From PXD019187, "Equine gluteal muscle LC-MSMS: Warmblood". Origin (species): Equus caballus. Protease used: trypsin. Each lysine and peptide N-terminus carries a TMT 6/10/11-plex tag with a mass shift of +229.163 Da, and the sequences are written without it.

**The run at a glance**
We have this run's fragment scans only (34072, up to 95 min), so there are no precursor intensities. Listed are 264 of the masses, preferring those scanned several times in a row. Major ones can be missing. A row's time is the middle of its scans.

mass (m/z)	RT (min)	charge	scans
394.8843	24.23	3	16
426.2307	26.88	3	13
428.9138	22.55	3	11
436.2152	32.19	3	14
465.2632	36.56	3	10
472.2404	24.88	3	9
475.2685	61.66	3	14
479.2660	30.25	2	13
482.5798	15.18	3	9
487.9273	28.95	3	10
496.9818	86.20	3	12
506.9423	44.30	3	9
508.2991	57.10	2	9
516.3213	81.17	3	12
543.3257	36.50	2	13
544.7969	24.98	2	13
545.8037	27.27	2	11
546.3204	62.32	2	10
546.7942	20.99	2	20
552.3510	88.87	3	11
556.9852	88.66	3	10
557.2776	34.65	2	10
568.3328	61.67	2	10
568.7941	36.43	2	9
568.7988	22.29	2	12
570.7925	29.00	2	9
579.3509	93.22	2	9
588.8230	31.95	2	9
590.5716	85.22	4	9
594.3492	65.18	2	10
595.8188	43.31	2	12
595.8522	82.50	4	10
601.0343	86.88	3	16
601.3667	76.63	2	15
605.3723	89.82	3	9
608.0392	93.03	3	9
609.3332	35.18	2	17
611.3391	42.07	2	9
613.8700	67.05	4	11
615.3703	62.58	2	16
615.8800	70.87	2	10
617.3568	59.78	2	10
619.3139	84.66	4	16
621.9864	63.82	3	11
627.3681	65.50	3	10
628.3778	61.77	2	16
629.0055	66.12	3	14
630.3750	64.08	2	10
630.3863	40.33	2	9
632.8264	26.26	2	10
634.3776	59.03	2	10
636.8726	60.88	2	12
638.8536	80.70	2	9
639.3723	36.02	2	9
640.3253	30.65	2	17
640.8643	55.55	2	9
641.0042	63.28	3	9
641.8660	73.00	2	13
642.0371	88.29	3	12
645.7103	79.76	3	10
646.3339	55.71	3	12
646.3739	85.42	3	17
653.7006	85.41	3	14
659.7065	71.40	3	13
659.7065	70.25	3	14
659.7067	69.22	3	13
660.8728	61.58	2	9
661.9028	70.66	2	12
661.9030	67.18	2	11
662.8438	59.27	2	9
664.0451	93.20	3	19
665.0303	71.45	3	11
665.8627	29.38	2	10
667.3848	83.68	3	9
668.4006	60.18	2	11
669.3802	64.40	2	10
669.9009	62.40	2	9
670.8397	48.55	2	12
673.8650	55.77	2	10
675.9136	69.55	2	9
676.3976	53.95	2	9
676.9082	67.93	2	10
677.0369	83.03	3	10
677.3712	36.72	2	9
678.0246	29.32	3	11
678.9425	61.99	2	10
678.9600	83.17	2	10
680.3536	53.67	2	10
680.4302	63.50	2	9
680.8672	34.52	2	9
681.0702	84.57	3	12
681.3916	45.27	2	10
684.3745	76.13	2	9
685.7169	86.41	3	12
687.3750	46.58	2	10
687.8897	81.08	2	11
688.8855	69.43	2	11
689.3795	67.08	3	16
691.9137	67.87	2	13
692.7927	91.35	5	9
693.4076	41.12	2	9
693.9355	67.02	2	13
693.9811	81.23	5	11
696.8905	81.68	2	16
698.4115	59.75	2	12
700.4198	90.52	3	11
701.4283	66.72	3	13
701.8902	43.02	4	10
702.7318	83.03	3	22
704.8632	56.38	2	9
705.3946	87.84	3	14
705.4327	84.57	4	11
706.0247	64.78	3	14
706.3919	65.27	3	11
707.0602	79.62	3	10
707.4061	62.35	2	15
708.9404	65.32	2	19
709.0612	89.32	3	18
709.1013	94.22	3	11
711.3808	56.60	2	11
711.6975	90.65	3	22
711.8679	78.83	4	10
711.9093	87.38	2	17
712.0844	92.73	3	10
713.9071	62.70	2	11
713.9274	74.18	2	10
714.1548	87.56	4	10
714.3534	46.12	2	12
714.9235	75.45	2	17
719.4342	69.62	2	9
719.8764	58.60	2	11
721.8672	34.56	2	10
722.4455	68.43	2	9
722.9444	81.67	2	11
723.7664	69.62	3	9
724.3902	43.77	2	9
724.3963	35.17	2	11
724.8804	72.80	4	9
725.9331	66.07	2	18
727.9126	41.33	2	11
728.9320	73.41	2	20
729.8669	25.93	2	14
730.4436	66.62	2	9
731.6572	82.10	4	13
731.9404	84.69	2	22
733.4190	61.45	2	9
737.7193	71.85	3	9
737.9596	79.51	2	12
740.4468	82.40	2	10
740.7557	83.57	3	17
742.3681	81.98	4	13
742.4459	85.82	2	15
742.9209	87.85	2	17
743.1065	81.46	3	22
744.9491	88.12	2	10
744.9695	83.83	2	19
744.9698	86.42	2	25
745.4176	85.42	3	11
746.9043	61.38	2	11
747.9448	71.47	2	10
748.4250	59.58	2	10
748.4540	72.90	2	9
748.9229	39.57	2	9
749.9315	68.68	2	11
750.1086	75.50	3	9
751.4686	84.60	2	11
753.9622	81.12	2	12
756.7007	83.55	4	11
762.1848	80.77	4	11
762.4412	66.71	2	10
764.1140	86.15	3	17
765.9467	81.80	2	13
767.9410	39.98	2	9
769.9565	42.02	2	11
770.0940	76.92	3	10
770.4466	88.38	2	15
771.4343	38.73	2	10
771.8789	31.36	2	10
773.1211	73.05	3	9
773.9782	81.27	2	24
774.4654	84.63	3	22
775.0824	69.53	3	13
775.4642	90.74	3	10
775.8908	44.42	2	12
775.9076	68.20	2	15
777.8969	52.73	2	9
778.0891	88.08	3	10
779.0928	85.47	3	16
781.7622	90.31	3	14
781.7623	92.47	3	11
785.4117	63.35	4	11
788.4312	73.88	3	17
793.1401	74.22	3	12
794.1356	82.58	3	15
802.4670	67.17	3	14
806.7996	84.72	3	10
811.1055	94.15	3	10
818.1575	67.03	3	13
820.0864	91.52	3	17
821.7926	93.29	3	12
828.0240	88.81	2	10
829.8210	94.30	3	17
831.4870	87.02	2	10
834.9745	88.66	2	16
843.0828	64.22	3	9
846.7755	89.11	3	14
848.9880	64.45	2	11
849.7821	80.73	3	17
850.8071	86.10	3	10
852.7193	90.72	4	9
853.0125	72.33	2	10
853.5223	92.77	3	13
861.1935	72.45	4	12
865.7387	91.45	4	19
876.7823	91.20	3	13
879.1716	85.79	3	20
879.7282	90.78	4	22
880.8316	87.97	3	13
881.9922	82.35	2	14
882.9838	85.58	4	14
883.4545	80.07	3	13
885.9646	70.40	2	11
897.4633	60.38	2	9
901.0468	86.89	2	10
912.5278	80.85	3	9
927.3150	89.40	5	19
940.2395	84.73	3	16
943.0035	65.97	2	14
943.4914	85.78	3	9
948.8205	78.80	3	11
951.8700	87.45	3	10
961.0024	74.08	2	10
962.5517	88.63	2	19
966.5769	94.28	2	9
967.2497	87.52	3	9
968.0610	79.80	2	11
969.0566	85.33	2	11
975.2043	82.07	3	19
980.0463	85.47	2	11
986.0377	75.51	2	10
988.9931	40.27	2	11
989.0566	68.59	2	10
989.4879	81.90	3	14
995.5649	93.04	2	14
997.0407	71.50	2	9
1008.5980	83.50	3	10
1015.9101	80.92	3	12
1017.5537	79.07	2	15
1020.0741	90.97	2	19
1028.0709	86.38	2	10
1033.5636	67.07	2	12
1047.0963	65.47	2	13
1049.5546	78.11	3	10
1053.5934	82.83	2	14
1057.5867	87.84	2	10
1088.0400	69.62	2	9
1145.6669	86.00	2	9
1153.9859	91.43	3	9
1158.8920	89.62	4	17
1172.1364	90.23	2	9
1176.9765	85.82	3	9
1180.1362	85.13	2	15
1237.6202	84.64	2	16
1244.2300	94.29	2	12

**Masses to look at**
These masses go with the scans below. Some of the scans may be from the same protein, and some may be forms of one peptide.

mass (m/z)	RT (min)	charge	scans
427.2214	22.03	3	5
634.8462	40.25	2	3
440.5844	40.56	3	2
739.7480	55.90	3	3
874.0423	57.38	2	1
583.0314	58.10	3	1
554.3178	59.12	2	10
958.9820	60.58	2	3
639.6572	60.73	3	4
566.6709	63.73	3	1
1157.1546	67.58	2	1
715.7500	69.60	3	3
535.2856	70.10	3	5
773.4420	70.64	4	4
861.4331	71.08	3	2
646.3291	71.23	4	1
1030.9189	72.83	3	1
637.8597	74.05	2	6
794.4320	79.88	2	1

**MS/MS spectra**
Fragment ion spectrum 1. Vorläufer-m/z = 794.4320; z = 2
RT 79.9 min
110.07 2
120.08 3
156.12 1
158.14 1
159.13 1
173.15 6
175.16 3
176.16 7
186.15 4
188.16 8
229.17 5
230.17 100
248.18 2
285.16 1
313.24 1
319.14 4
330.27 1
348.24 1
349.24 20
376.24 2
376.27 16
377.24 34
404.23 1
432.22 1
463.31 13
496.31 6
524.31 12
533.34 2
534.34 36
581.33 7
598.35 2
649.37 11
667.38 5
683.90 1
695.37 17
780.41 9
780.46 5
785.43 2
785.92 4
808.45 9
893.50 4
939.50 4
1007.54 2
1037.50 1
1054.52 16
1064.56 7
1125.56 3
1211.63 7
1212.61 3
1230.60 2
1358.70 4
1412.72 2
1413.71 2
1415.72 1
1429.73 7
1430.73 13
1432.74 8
Candidate sequences:
- FFGNLMDASK, 0.99
Fragment annotation: F immonium (120.08); cleaved tag (230.17); internal-GNL (285.16); internal-FGN (319.14); a1 (349.24); y1 (376.27); b1 (377.24); internal-FGNL (432.22); y2 (463.31); a2 (496.31); b2 (524.31); y3 (534.34); b3 (581.33); y4 (649.37); a4 (667.38); b4 (695.37); y5 (780.41); a5 (780.46); precursor-18(2+) (785.43); precursor-17(2+) (785.92); b5 (808.45); y6 (893.50); b6 (939.50); y7 (1007.54); b7-17 (1037.50); b7 (1054.52); y8 (1064.56); b8 (1125.56); y9 (1211.63)

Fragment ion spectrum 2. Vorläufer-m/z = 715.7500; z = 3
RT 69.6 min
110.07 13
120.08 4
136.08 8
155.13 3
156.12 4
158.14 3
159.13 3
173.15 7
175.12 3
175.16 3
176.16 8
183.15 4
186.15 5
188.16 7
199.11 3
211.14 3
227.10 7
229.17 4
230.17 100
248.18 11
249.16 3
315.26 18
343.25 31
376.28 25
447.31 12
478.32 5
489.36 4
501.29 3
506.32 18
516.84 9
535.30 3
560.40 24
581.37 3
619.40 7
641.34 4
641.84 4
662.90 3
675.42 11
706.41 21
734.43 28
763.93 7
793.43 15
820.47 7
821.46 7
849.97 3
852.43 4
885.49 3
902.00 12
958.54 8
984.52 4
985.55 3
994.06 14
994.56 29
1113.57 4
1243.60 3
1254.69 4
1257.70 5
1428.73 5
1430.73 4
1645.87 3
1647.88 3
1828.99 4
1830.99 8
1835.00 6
Candidate sequences:
- LYIDSYEKDLAK, 0.99
Fragment annotation: Y immonium (136.08); cleaved tag (230.17); a1 (315.26); b1 (343.25); y1 (376.28); y2 (447.31); a2 (478.32); b2 (506.32); y5(2+) (516.84); y3 (560.40); y6(2+) (581.37); b3 (619.40); y7(2+) (662.90); y4 (675.42); y8(2+) (706.41); b4 (734.43); y9(2+) (763.93); b9(2+) (793.43); y10(2+) (820.47); b5 (821.46); b10(2+) (849.97); b11(2+) (885.49); y11(2+) (902.00); b6 (984.52); b7 (1113.57)

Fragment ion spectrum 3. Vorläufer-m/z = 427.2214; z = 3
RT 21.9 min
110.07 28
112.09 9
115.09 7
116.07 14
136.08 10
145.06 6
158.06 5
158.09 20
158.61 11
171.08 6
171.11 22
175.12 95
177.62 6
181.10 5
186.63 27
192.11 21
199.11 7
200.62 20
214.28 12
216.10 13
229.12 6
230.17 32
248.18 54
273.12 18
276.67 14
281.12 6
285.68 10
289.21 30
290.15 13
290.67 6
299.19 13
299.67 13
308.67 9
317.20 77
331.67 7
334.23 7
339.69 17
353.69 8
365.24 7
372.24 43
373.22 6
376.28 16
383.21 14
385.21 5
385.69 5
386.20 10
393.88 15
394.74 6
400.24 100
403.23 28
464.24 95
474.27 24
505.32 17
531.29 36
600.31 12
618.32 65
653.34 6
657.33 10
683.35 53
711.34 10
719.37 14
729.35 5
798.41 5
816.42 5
Candidate sequences:
- SM[Oxidation]PTSGALDR, 0.99
Fragment annotation: R-17 immonium (112.09); internal-SG (145.06); y1-17 (158.09); internal-PT-28 (171.11); y1 (175.12); internal-PT-18 (181.10); internal-PT (199.11); internal-SGA (216.10); internal-LD (229.12); cleaved tag (230.17); y2-17 (273.12); a1 (289.21); y2 (290.15); b1 (317.20); y3-17 (386.20); b2-64 (400.24); y3 (403.23); b2 (464.24); y4 (474.27); y5 (531.29); y6-18 (600.31); y6 (618.32); y7 (719.37); y8-18 (798.41); y8 (816.42)

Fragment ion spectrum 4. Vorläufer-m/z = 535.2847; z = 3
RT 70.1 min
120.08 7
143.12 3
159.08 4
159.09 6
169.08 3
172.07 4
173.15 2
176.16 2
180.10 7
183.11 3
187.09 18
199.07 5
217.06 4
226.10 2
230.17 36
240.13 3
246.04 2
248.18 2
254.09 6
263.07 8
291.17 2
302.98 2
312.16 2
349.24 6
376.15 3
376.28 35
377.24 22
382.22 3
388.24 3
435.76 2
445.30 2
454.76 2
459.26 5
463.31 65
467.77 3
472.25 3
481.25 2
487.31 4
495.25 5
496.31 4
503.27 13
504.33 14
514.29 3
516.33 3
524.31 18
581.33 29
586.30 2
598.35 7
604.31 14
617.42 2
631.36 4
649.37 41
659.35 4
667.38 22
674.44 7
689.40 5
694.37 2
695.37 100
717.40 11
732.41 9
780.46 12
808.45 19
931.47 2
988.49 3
Against scan 1, this peptide measures about 15.98 Da heavier. The peaks in common include that scan's b1, b2, b3, b4, b5, y1, y2 and y4.
Candidate sequences:
- FFGNLM[Oxidation]DASK, 0.99
Fragment annotation: F immonium (120.08); internal-AS (159.08); internal-GN (172.07); cleaved tag (230.17); internal-M[Oxidation]D (263.07); a1 (349.24); internal-LM[Oxidation]D (376.15); y1 (376.28); b1 (377.24); y2-18 (445.30); y2 (463.31); a2 (496.31); y7-18(2+) (503.27); y3-18 (516.33); b2 (524.31); b3 (581.33); y4-18 (631.36); y4 (649.37); a4 (667.38); b4 (695.37); y5-64 (732.41); a5 (780.46); b5 (808.45)

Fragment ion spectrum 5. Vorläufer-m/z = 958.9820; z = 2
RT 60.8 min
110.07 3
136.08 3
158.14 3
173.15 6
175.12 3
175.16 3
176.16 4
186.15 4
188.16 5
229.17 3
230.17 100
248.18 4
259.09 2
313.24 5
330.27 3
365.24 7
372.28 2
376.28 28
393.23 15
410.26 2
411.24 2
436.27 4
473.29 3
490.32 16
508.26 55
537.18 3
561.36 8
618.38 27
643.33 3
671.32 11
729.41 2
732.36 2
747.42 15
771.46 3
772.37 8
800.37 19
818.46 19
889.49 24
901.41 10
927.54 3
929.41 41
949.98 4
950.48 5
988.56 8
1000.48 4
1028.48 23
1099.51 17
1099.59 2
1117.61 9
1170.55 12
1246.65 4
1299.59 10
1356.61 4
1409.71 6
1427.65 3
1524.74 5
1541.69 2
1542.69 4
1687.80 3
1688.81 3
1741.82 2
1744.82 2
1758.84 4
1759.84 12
Candidate sequences:
- YDYEEVAAEGANK, 0.99
Fragment annotation: Y immonium (136.08); cleaved tag (230.17); internal-EE (259.09); a1 (365.24); y1 (376.28); b1 (393.23); y2-17 (473.29); y2 (490.32); b2 (508.26); internal-DYEE (537.18); y3 (561.36); y4 (618.38); a3 (643.33); b3 (671.32); y5-18 (729.41); y5 (747.42); a4 (772.37); b4 (800.37); y6 (818.46); y7 (889.49); a5 (901.41); b5 (929.41); precursor-18(2+) (949.98); precursor-17(2+) (950.48); y8 (988.56); a6 (1000.48); b6 (1028.48); b7 (1099.51); y9-18 (1099.59); y9 (1117.61); b8 (1170.55); y10 (1246.65); b9 (1299.59); b10 (1356.61); y11 (1409.71); b11 (1427.65); y12 (1524.74); b12 (1541.69)

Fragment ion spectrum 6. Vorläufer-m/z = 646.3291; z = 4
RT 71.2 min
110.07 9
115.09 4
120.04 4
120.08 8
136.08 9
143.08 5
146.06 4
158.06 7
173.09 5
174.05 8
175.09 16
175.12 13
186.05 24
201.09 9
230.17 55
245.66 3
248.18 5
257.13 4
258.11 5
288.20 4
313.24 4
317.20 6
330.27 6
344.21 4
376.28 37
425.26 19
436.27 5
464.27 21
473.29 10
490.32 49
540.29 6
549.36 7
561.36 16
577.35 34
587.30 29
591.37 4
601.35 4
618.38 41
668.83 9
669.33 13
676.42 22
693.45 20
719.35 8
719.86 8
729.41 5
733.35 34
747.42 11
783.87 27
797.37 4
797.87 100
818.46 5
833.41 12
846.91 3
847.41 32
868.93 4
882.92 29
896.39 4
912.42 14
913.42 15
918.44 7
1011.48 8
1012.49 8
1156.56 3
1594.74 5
Relative to scan 5, the neutral mass is about 665.34 Da heavier. Shared peaks include scan 5's y1, y2, y3, y4, y5 and y6. Moved by the same mass: scan 5's b5 to 1594.74 (b10 here).
Candidate sequences:
- NFFTRYDYEEVAAEGANK, 0.99
Fragment annotation: internal-AA-28 (115.09); F immonium (120.08); Y immonium (136.08); internal-AA (143.08); internal-AE-28 (173.09); internal-AE (201.09); cleaved tag (230.17); y2(2+) (245.66); internal-AEG (258.11); b1 (344.21); y1 (376.28); y2-17 (473.29); y2 (490.32); y3 (561.36); b7(2+) (587.30); y4-17 (601.35); y4 (618.38); b8(2+) (668.83); b8(2+) 13C (669.33); y5-18 (729.41); b9(2+) (733.35); y5 (747.42); b10(2+) (797.87); y6 (818.46); b11(2+) (847.41); b12(2+) (882.92); b13(2+) (918.44); b15(2+) (1011.48); b7-17 (1156.56); b10 (1594.74)

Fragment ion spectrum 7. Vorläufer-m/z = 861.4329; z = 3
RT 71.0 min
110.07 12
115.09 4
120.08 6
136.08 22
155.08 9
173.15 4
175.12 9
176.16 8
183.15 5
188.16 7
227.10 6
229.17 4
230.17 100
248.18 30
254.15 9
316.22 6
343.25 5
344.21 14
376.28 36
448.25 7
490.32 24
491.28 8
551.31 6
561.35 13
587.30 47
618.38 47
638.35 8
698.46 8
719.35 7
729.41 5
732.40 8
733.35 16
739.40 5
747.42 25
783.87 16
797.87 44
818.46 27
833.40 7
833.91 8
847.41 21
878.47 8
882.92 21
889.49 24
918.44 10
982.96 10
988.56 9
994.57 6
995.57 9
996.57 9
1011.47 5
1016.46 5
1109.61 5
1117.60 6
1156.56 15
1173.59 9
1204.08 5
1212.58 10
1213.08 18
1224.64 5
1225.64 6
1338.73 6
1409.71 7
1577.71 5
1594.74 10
The same neutral mass as scan 6, at another charge and at about the same time. Recurring here: scan 6's b13(2+), b15(2+), y1, y2, y3, y4, y5 and y6.
Candidate sequences:
- NFFTRYDYEEVAAEGANK, 0.99
Fragment annotation: F immonium (120.08); Y immonium (136.08); cleaved tag (230.17); a1 (316.22); b1 (344.21); y1 (376.28); b5(2+) (448.25); y2 (490.32); b2 (491.28); y3 (561.35); b7(2+) (587.30); y4 (618.38); b3 (638.35); y5-18 (729.41); b9(2+) (733.35); b4 (739.40); y5 (747.42); b10(2+) (797.87); y6 (818.46); b11(2+) (847.41); b5-17 (878.47); b12(2+) (882.92); y7 (889.49); b13(2+) (918.44); b14(2+) (982.96); y8 (988.56); b15(2+) (1011.47); y9 (1117.60); b7-17 (1156.56); b7 (1173.59); y11 (1409.71); b10-17 (1577.71); b10 (1594.74)

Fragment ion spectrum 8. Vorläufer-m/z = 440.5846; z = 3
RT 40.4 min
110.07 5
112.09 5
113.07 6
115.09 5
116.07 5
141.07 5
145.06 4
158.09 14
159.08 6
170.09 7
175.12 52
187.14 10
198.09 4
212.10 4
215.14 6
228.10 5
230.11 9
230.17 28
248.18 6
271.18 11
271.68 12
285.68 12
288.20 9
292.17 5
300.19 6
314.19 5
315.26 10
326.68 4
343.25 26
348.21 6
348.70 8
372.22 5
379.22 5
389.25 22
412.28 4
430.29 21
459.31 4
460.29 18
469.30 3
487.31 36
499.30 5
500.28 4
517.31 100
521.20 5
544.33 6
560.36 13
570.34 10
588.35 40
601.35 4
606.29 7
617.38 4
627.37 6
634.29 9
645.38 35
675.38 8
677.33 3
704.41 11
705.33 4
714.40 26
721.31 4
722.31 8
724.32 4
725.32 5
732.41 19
Candidate sequences:
- LSGTGSAGATIR, 0.99
Fragment annotation: R-17 immonium (112.09); internal-GT-18 (141.07); internal-SG (145.06); y1-17 (158.09); internal-GT (159.08); y1 (175.12); internal-TI-28 (187.14); internal-GAT-18 (212.10); internal-TI (215.14); internal-GAT (230.11); cleaved tag (230.17); y2-17 (271.18); y2 (288.20); a1 (315.26); b1 (343.25); y3-17 (372.22); y3 (389.25); b2-18 (412.28); b2 (430.29); a3 (459.31); y4 (460.29); b3-18 (469.30); b3 (487.31); y5-18 (499.30); y5-17 (500.28); y5 (517.31); a4 (560.36); b4-18 (570.34); b4 (588.35); a5 (617.38); b5-18 (627.37); b5 (645.38); y7 (675.38); a6 (704.41); b6-18 (714.40); b6 (732.41)

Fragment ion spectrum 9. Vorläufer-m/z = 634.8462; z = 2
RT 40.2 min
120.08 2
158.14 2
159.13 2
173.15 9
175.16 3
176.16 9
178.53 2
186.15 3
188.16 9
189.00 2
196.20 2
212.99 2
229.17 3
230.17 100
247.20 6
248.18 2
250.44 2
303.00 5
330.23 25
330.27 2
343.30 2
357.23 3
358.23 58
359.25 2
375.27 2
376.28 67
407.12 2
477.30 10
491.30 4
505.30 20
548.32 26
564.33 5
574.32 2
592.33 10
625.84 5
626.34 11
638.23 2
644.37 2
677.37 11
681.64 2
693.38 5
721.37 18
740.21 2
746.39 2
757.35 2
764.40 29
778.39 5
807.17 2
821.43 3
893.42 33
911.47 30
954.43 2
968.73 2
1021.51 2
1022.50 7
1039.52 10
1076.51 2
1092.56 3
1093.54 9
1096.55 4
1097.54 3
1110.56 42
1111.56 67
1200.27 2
Candidate sequences:
- QFSEGDK, 0.99
Fragment annotation: F immonium (120.08); cleaved tag (230.17); a1 (330.23); b1 (358.23); y1-17 (359.25); y1 (376.28); a2 (477.30); y2 (491.30); b2 (505.30); y3 (548.32); a3 (564.33); b3-18 (574.32); b3 (592.33); precursor-18(2+) (625.84); precursor-17(2+) (626.34); y4 (677.37); a4 (693.38); b4 (721.37); y5-18 (746.39); y5 (764.40); b5 (778.39); b6 (893.42); y6 (911.47)

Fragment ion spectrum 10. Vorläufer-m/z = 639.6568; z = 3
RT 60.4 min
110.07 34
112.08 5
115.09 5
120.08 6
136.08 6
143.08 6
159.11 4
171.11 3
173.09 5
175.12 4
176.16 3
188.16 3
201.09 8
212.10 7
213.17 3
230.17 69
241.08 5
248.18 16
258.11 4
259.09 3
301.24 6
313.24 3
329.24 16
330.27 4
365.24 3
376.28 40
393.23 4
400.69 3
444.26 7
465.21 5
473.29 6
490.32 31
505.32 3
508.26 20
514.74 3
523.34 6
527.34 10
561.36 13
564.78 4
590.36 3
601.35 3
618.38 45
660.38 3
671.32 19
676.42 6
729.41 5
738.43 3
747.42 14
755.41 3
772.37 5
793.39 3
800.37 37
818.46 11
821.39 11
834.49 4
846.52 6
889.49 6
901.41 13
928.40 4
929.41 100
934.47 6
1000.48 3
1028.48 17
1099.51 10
The same neutral mass as scan 5, in a different charge state and at about the same time. Shared peaks include scan 5's b7, y1, y2, y3, y4, y5, y6 and y7.
Candidate sequences:
- YDYEEVAAEGANK, 0.99
Fragment annotation: internal-AA-28 (115.09); Y immonium (136.08); internal-AA (143.08); internal-VA (171.11); internal-AE-28 (173.09); internal-AE (201.09); cleaved tag (230.17); internal-EE-18 (241.08); internal-AEG (258.11); internal-EE (259.09); a1 (365.24); y1 (376.28); b1 (393.23); y2-17 (473.29); y2 (490.32); b2 (508.26); y3 (561.36); y4-17 (601.35); y4 (618.38); b3 (671.32); y5-18 (729.41); y5 (747.42); a4 (772.37); b4 (800.37); y6 (818.46); y7 (889.49); a5 (901.41); b5 (929.41); a6 (1000.48); b6 (1028.48); b7 (1099.51)

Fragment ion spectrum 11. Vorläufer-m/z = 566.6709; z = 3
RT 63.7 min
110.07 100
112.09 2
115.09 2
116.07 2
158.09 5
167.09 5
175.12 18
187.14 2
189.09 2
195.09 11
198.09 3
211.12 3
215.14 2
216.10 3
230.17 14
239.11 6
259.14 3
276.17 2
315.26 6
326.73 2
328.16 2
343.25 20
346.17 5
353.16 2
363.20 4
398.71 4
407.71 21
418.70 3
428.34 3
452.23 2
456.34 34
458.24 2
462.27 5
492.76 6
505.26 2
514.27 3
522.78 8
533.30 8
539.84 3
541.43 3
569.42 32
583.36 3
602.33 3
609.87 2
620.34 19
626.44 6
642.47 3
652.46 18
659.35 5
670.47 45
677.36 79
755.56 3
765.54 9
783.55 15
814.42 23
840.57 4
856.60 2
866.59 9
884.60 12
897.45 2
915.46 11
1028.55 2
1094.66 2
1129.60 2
Candidate sequences:
- LILTLTHGSAVSTR, 0.99
Fragment annotation: H immonium (110.07); R-17 immonium (112.09); y1-17 (158.09); internal-HG-28 (167.09); y1 (175.12); internal-LT-28 (187.14); internal-ST (189.09); internal-HG (195.09); internal-GSA-18 (198.09); internal-TH-28 (211.12); internal-LT (215.14); internal-GSA (216.10); cleaved tag (230.17); internal-TH (239.11); y2-17 (259.14); y2 (276.17); a1 (315.26); b1 (343.25); y3-17 (346.17); internal-HGSA (353.16); y3 (363.20); y8-18(2+) (398.71); y8(2+) (407.71); a2 (428.34); b2 (456.34); y9(2+) (458.24); y4 (462.27); y5 (533.30); b8(2+) (539.84); a3 (541.43); b3 (569.42); b9(2+) (583.36); y6-18 (602.33); b10-18(2+) (609.87); y6 (620.34); a4 (642.47); b4-18 (652.46); y7-18 (659.35); b4 (670.47); y7 (677.36); a5 (755.56); b5-18 (765.54); b5 (783.55); y8 (814.42); a6 (856.60); b6-18 (866.59); b6 (884.60); y9-18 (897.45); y9 (915.46); y10 (1028.55); y11 (1129.60)

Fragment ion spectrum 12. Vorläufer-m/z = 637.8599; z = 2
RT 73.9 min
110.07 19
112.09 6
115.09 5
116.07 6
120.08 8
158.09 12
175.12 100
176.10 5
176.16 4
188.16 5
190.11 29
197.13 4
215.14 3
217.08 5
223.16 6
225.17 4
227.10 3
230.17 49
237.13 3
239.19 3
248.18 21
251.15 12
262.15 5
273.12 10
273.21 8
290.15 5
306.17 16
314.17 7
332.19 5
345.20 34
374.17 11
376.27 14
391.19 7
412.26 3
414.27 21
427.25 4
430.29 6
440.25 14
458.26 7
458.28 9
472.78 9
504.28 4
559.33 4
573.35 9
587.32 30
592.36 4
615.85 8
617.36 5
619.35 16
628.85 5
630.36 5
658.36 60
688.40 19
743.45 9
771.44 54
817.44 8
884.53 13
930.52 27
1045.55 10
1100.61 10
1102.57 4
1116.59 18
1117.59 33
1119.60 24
Candidate sequences:
- DLEALITDR, 0.99
Fragment annotation: R-17 immonium (112.09); y1-17 (158.09); y1 (175.12); internal-IT-18 (197.13); internal-IT (215.14); internal-TD (217.08); cleaved tag (230.17); y2-17 (273.12); y2 (290.15); internal-LEA (314.17); b1 (345.20); y3-17 (374.17); y3 (391.19); internal-LEAL (427.25); a2 (430.29); b2 (458.28); y4 (504.28); a3 (559.33); b3 (587.32); y5 (617.36); precursor-18(2+) (628.85); a4 (630.36); b4 (658.36); y6 (688.40); a5 (743.45); b5 (771.44); y7 (817.44); b6 (884.53); y8 (930.52); b8 (1100.61)

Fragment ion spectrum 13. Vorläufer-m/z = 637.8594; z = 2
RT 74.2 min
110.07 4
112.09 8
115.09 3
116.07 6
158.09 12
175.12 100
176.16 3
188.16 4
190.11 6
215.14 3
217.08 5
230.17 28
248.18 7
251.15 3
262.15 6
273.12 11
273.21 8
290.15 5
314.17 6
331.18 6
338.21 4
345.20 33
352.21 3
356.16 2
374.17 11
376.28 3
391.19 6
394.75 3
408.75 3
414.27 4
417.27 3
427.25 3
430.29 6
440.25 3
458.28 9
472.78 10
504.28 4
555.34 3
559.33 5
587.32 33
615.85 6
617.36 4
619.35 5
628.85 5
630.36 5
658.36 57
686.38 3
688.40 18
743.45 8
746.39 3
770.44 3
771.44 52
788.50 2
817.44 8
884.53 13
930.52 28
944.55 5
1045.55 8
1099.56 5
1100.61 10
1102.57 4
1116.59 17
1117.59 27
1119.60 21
The same precursor as scan 12 and at about the same time. Recurring here: scan 12's y1, y2, y3, y4, y5, y6, y7 and y8.
Candidate sequences:
- DLEALITDR, 0.99
Fragment annotation: R-17 immonium (112.09); y1-17 (158.09); y1 (175.12); internal-IT (215.14); internal-TD (217.08); cleaved tag (230.17); y2-17 (273.12); y2 (290.15); internal-LEA (314.17); b1 (345.20); y3-17 (374.17); y3 (391.19); internal-LEAL (427.25); a2 (430.29); b2 (458.28); y4 (504.28); a3 (559.33); b3 (587.32); y5 (617.36); precursor-18(2+) (628.85); a4 (630.36); b4 (658.36); y6 (688.40); a5 (743.45); b5 (771.44); y7 (817.44); b6 (884.53); y8 (930.52); b8 (1100.61)

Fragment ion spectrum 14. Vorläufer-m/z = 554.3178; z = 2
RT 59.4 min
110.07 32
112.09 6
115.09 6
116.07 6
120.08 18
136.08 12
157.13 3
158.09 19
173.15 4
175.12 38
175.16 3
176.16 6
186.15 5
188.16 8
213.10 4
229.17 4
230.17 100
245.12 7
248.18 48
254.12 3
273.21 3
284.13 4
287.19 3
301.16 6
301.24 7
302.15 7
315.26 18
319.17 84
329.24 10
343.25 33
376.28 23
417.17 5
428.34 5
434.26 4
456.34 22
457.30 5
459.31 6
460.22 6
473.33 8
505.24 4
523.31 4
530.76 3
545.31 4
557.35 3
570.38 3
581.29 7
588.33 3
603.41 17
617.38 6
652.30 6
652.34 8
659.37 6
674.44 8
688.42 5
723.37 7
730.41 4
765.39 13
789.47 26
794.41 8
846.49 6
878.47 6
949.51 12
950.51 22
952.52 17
Candidate sequences:
- LIFADGSR, 0.99
Fragment annotation: R-17 immonium (112.09); F immonium (120.08); y1-17 (158.09); y1 (175.12); cleaved tag (230.17); y2-17 (245.12); y3-18 (301.16); y3-17 (302.15); a1 (315.26); y3 (319.17); b1 (343.25); y4-17 (417.17); a2 (428.34); b2 (456.34); y5 (505.24); precursor-18(2+) (545.31); b3 (603.41); y6 (652.30); b4 (674.44); y7 (765.39); b5 (789.47); b6 (846.49)

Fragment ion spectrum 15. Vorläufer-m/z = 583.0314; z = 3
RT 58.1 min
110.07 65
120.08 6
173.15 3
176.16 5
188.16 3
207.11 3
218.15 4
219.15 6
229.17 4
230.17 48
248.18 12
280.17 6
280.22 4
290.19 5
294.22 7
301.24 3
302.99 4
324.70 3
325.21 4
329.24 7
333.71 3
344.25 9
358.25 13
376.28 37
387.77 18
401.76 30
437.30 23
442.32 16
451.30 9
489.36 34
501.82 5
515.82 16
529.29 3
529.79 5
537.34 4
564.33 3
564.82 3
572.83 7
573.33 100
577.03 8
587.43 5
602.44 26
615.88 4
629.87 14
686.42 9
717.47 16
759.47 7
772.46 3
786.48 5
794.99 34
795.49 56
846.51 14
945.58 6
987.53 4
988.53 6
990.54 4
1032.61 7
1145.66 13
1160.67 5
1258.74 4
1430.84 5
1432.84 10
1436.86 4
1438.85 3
Candidate sequences:
- KQSVEDILK, 0.99
Fragment annotation: cleaved tag (230.17); b1(2+) (294.22); b2(2+) (358.25); y1 (376.28); b3(2+) (401.76); b4(2+) (451.30); y2 (489.36); b5(2+) (515.82); b6-18(2+) (564.33); b6-18(2+) 13C (564.82); b6(2+) (573.33); precursor-18(3+) (577.03); b1 (587.43); y3 (602.44); b7(2+) (629.87); b8(2+) (686.42); y4 (717.47); y5 (846.51); y6 (945.58); y7 (1032.61); b6 (1145.66); y8 (1160.67); b7 (1258.74)

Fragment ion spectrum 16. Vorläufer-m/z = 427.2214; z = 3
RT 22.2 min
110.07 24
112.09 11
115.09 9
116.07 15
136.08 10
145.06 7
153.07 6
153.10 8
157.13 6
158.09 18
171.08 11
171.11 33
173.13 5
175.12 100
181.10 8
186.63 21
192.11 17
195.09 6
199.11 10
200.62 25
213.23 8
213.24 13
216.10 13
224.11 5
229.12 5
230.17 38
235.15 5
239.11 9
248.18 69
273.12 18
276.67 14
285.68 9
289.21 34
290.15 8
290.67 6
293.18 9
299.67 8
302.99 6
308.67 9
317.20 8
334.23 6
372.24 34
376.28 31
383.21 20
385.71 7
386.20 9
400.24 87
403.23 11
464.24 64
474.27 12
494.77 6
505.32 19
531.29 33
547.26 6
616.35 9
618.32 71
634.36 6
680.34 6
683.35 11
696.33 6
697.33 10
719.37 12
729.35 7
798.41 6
The same precursor as scan 3 and at about the same time. The peaks in common include that scan's b2, y1, y2, y3, y4, y5, y6 and y7.
Candidate sequences:
- SM[Oxidation]PTSGALDR, 0.99
Fragment annotation: R-17 immonium (112.09); y1-17 (158.09); y1 (175.12); internal-SGA (216.10); cleaved tag (230.17); y2-17 (273.12); a1 (289.21); y2 (290.15); b1 (317.20); y3-17 (386.20); b2-64 (400.24); y3 (403.23); b2 (464.24); y4 (474.27); y5 (531.29); y6 (618.32); y7 (719.37); y8-18 (798.41)

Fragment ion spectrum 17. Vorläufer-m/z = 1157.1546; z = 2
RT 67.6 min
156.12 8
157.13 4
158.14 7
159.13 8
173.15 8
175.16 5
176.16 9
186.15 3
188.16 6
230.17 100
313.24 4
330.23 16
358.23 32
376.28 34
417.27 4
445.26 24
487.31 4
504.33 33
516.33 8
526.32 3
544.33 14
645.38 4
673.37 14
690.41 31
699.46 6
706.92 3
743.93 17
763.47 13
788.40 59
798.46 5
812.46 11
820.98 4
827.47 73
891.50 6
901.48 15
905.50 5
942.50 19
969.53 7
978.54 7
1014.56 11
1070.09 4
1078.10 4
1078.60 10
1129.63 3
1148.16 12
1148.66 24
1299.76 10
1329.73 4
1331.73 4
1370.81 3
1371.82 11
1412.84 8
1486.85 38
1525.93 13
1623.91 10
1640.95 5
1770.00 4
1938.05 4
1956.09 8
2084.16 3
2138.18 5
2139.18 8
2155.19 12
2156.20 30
Candidate sequences:
- QSVEDILKDHWQK, 0.99
Fragment annotation: cleaved tag (230.17); a1 (330.23); b1 (358.23); y1 (376.28); a2 (417.27); b2 (445.26); y2-17 (487.31); y2 (504.33); a3 (516.33); b3-18 (526.32); b3 (544.33); a4 (645.38); b4 (673.37); y3 (690.41); internal-DILK (699.46); y7(2+) (706.92); b9(2+) (743.93); y8(2+) (763.47); b5 (788.40); b10(2+) (812.46); y9(2+) (820.98); y4 (827.47); b6 (901.48); b11(2+) (905.50); y5 (942.50); b12(2+) (969.53); y12(2+) (978.54); b7 (1014.56); precursor-18(2+) (1148.16); precursor-17(2+) (1148.66); y6 (1299.76); b8 (1371.82); y7 (1412.84); b9 (1486.85); y8 (1525.93); b10 (1623.91); y9 (1640.95); y10 (1770.00); b12 (1938.05); y12 (1956.09)

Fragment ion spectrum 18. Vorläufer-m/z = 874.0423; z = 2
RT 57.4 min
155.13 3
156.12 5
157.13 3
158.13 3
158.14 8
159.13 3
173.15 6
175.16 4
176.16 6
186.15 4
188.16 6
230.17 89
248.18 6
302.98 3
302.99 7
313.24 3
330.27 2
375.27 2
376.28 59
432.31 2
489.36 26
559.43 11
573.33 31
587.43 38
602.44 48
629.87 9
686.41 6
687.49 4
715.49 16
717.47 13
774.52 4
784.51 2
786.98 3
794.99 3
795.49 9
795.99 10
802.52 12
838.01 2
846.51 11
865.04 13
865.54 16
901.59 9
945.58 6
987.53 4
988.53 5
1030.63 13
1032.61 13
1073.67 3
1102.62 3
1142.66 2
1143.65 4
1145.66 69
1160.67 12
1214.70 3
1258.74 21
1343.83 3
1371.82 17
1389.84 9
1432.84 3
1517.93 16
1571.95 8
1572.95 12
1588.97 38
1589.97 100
The same neutral mass as scan 15, in a different charge state. Recurring here: that scan's y1, y2, y3, y4, y5, y6, y7 and y8.
Candidate sequences:
- KQSVEDILK, 0.99
Fragment annotation: cleaved tag (230.17); y1 (376.28); y2 (489.36); a1 (559.43); b6(2+) (573.33); b1 (587.43); y3 (602.44); b7(2+) (629.87); b8(2+) (686.41); a2 (687.49); b2 (715.49); y4 (717.47); a3 (774.52); b3-18 (784.51); b3 (802.52); y5 (846.51); precursor-18(2+) (865.04); precursor-17(2+) (865.54); b4 (901.59); y6 (945.58); b5 (1030.63); y7 (1032.61); y8-18 (1142.66); y8-17 (1143.65); b6 (1145.66); y8 (1160.67); b7 (1258.74); a8 (1343.83); b8 (1371.82)

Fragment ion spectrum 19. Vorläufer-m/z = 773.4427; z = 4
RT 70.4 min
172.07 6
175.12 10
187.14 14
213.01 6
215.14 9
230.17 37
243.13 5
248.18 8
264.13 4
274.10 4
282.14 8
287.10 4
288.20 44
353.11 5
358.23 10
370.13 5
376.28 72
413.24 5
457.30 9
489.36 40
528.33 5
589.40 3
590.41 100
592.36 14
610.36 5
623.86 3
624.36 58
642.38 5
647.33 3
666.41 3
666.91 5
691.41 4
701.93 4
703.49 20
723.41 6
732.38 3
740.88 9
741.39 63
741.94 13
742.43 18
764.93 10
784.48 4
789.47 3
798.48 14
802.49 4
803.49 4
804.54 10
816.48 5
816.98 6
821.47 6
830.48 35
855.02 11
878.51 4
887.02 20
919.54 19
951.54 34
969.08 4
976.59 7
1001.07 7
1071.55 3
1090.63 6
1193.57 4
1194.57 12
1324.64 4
Candidate sequences:
- QVANM[Oxidation]TKPTTIIEVNGDTITIK, 0.99
Fragment annotation: internal-NG (172.07); internal-TI-28 (187.14); internal-TI (215.14); cleaved tag (230.17); internal-IE (243.13); internal-GDT (274.10); internal-NGD (287.10); b1 (358.23); y1 (376.28); internal-PTTI (413.24); b2 (457.30); y2 (489.36); b3 (528.33); y3 (590.41); b7(2+) (624.36); b4 (642.38); y4 (703.49); b9(2+) (723.41); b10-18(2+) (764.93); y5 (804.54); b11-18(2+) (821.47); b11(2+) (830.48); b12-17(2+) (878.51); b12(2+) (887.02); b13(2+) (951.54); y7 (976.59); b14(2+) (1001.07); y8 (1090.63)

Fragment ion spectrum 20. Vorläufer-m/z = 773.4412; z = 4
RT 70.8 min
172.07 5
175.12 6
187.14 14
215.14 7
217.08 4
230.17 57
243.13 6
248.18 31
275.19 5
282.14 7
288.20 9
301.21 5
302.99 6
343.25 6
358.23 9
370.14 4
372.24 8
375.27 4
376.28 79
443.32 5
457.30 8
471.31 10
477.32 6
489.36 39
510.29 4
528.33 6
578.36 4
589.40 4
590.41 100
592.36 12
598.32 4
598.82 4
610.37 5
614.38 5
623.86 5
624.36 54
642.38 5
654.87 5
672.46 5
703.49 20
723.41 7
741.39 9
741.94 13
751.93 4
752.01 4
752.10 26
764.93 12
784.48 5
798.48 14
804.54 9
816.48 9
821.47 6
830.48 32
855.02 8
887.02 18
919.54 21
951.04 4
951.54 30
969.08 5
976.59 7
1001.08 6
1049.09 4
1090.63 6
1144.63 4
Same precursor as scan 19 and at about the same time. Shared peaks include that scan's b14(2+), y1, y2, y3, y4, y5, y7 and y8.
Candidate sequences:
- QVANM[Oxidation]TKPTTIIEVNGDTITIK, 0.99
Fragment annotation: internal-NG (172.07); internal-TI-28 (187.14); internal-TI (215.14); internal-DT (217.08); cleaved tag (230.17); internal-IE (243.13); b1 (358.23); y1 (376.28); b2 (457.30); y2 (489.36); b3 (528.33); y3 (590.41); a4 (614.38); b7(2+) (624.36); b4 (642.38); y4 (703.49); b9(2+) (723.41); b10-18(2+) (764.93); y5 (804.54); b11-18(2+) (821.47); b11(2+) (830.48); b12(2+) (887.02); b13(2+) (951.54); y7 (976.59); b14(2+) (1001.08); b15-18(2+) (1049.09); y8 (1090.63)

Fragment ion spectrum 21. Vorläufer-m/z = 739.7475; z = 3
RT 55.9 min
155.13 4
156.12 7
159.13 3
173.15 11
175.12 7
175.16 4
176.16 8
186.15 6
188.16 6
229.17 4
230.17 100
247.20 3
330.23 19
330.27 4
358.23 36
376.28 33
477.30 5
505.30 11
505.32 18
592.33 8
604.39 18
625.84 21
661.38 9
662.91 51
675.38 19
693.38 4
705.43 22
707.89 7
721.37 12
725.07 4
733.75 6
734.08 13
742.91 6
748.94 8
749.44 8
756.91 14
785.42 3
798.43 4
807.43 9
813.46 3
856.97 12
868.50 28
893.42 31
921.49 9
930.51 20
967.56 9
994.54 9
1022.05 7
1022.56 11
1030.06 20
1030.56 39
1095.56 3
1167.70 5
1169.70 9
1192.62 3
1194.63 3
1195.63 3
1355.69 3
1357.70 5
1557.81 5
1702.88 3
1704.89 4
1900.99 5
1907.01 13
Compared with scan 9, the neutral mass is about 948.54 Da heavier. The peaks in common include that scan's b1, b2, b3, b4, b6 and y1.
Candidate sequences:
- QFSEGDKVYTVEK, 0.99
Fragment annotation: cleaved tag (230.17); a1 (330.23); b1 (358.23); y1 (376.28); a2 (477.30); b2 (505.30); y2 (505.32); b3 (592.33); y3 (604.39); b7(2+) (625.84); y7(2+) (662.91); b8(2+) (675.38); a4 (693.38); y4 (705.43); b4 (721.37); precursor-18(3+) (733.75); precursor-17(3+) (734.08); y9(2+) (748.94); y9(2+) 13C (749.44); b9(2+) (756.91); b10-18(2+) (798.43); b10(2+) (807.43); y10(2+) (813.46); y5 (868.50); b6 (893.42); b12(2+) (921.49); y12(2+) (930.51); y6 (967.56)

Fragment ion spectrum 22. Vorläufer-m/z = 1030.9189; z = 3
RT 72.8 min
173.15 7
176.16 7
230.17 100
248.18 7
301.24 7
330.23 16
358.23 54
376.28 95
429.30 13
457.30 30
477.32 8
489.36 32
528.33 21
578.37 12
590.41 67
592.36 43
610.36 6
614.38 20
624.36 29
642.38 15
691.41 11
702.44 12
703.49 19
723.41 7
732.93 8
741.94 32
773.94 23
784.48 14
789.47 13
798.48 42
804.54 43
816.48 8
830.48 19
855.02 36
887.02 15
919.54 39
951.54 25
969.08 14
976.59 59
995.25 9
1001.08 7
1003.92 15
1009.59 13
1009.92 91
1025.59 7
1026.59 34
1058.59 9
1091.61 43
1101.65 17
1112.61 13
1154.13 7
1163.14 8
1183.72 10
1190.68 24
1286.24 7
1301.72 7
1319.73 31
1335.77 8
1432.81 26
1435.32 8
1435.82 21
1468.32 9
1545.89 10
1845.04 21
The same neutral mass as scan 20, at another charge, but 2 min later. Recurring here: that scan's b13(2+), b14(2+), y1, y2, y3, y4, y5 and y7.
Candidate sequences:
- QVANM[Oxidation]TKPTTIIEVNGDTITIK, 0.99
Fragment annotation: cleaved tag (230.17); a1 (330.23); b1 (358.23); y1 (376.28); a2 (429.30); b2 (457.30); y2 (489.36); b3 (528.33); y3 (590.41); a4 (614.38); b7(2+) (624.36); b4 (642.38); y4 (703.49); b9(2+) (723.41); b10(2+) (773.94); y5 (804.54); b11(2+) (830.48); b12(2+) (887.02); b13(2+) (951.54); y7 (976.59); b14(2+) (1001.08); precursor-64(3+) (1009.59); b7-64 (1183.72); b20(2+) (1301.72); precursor(2+) (1545.89)

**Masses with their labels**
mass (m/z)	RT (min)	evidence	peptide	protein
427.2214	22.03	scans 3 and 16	SM[Oxidation]PTSGALDR	PGM1
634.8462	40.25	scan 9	QFSEGDK	PGM1
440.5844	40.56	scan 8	LSGTGSAGATIR	PGM1
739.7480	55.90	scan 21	QFSEGDKVYTVEK	PGM1
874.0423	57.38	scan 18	KQSVEDILK	PGM1
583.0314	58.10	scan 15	KQSVEDILK	PGM1
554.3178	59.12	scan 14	LIFADGSR	PGM1
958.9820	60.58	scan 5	YDYEEVAAEGANK	PGM1
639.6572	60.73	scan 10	YDYEEVAAEGANK	PGM1
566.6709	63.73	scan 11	LILTLTHGSAVSTR	FABP3
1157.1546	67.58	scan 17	QSVEDILKDHWQK	PGM1
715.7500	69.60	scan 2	LYIDSYEKDLAK	PGM1
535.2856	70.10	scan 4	FFGNLM[Oxidation]DASK	PGM1
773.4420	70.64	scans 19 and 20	QVANM[Oxidation]TKPTTIIEVNGDTITIK	FABP3
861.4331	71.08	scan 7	NFFTRYDYEEVAAEGANK	PGM1
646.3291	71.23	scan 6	NFFTRYDYEEVAAEGANK	PGM1
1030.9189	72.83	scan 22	QVANM[Oxidation]TKPTTIIEVNGDTITIK	FABP3
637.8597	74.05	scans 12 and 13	DLEALITDR	PGM1
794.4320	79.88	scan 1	FFGNLMDASK	PGM1

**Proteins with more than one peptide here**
- Scans 1, 2, 3, 4, 5, 6, 7, 8, 9, 10, 12, 13, 14, 15, 16, 17, 18 and 21: 12 peptides of Phosphoglucomutase-1 (PGM1, F6X8Q2). These scans cover residues 334-343, 361-370, 406-419, 423-440, 444-452, 458-470, 492-499 and 504-527 of its 592 residues.
- Scans 11, 19, 20 and 22: 2 peptides of Heart-type fatty acid-binding protein (FABP3, Q9XSI5). These scans cover residues 24-45 and 106-119 of its 125 residues.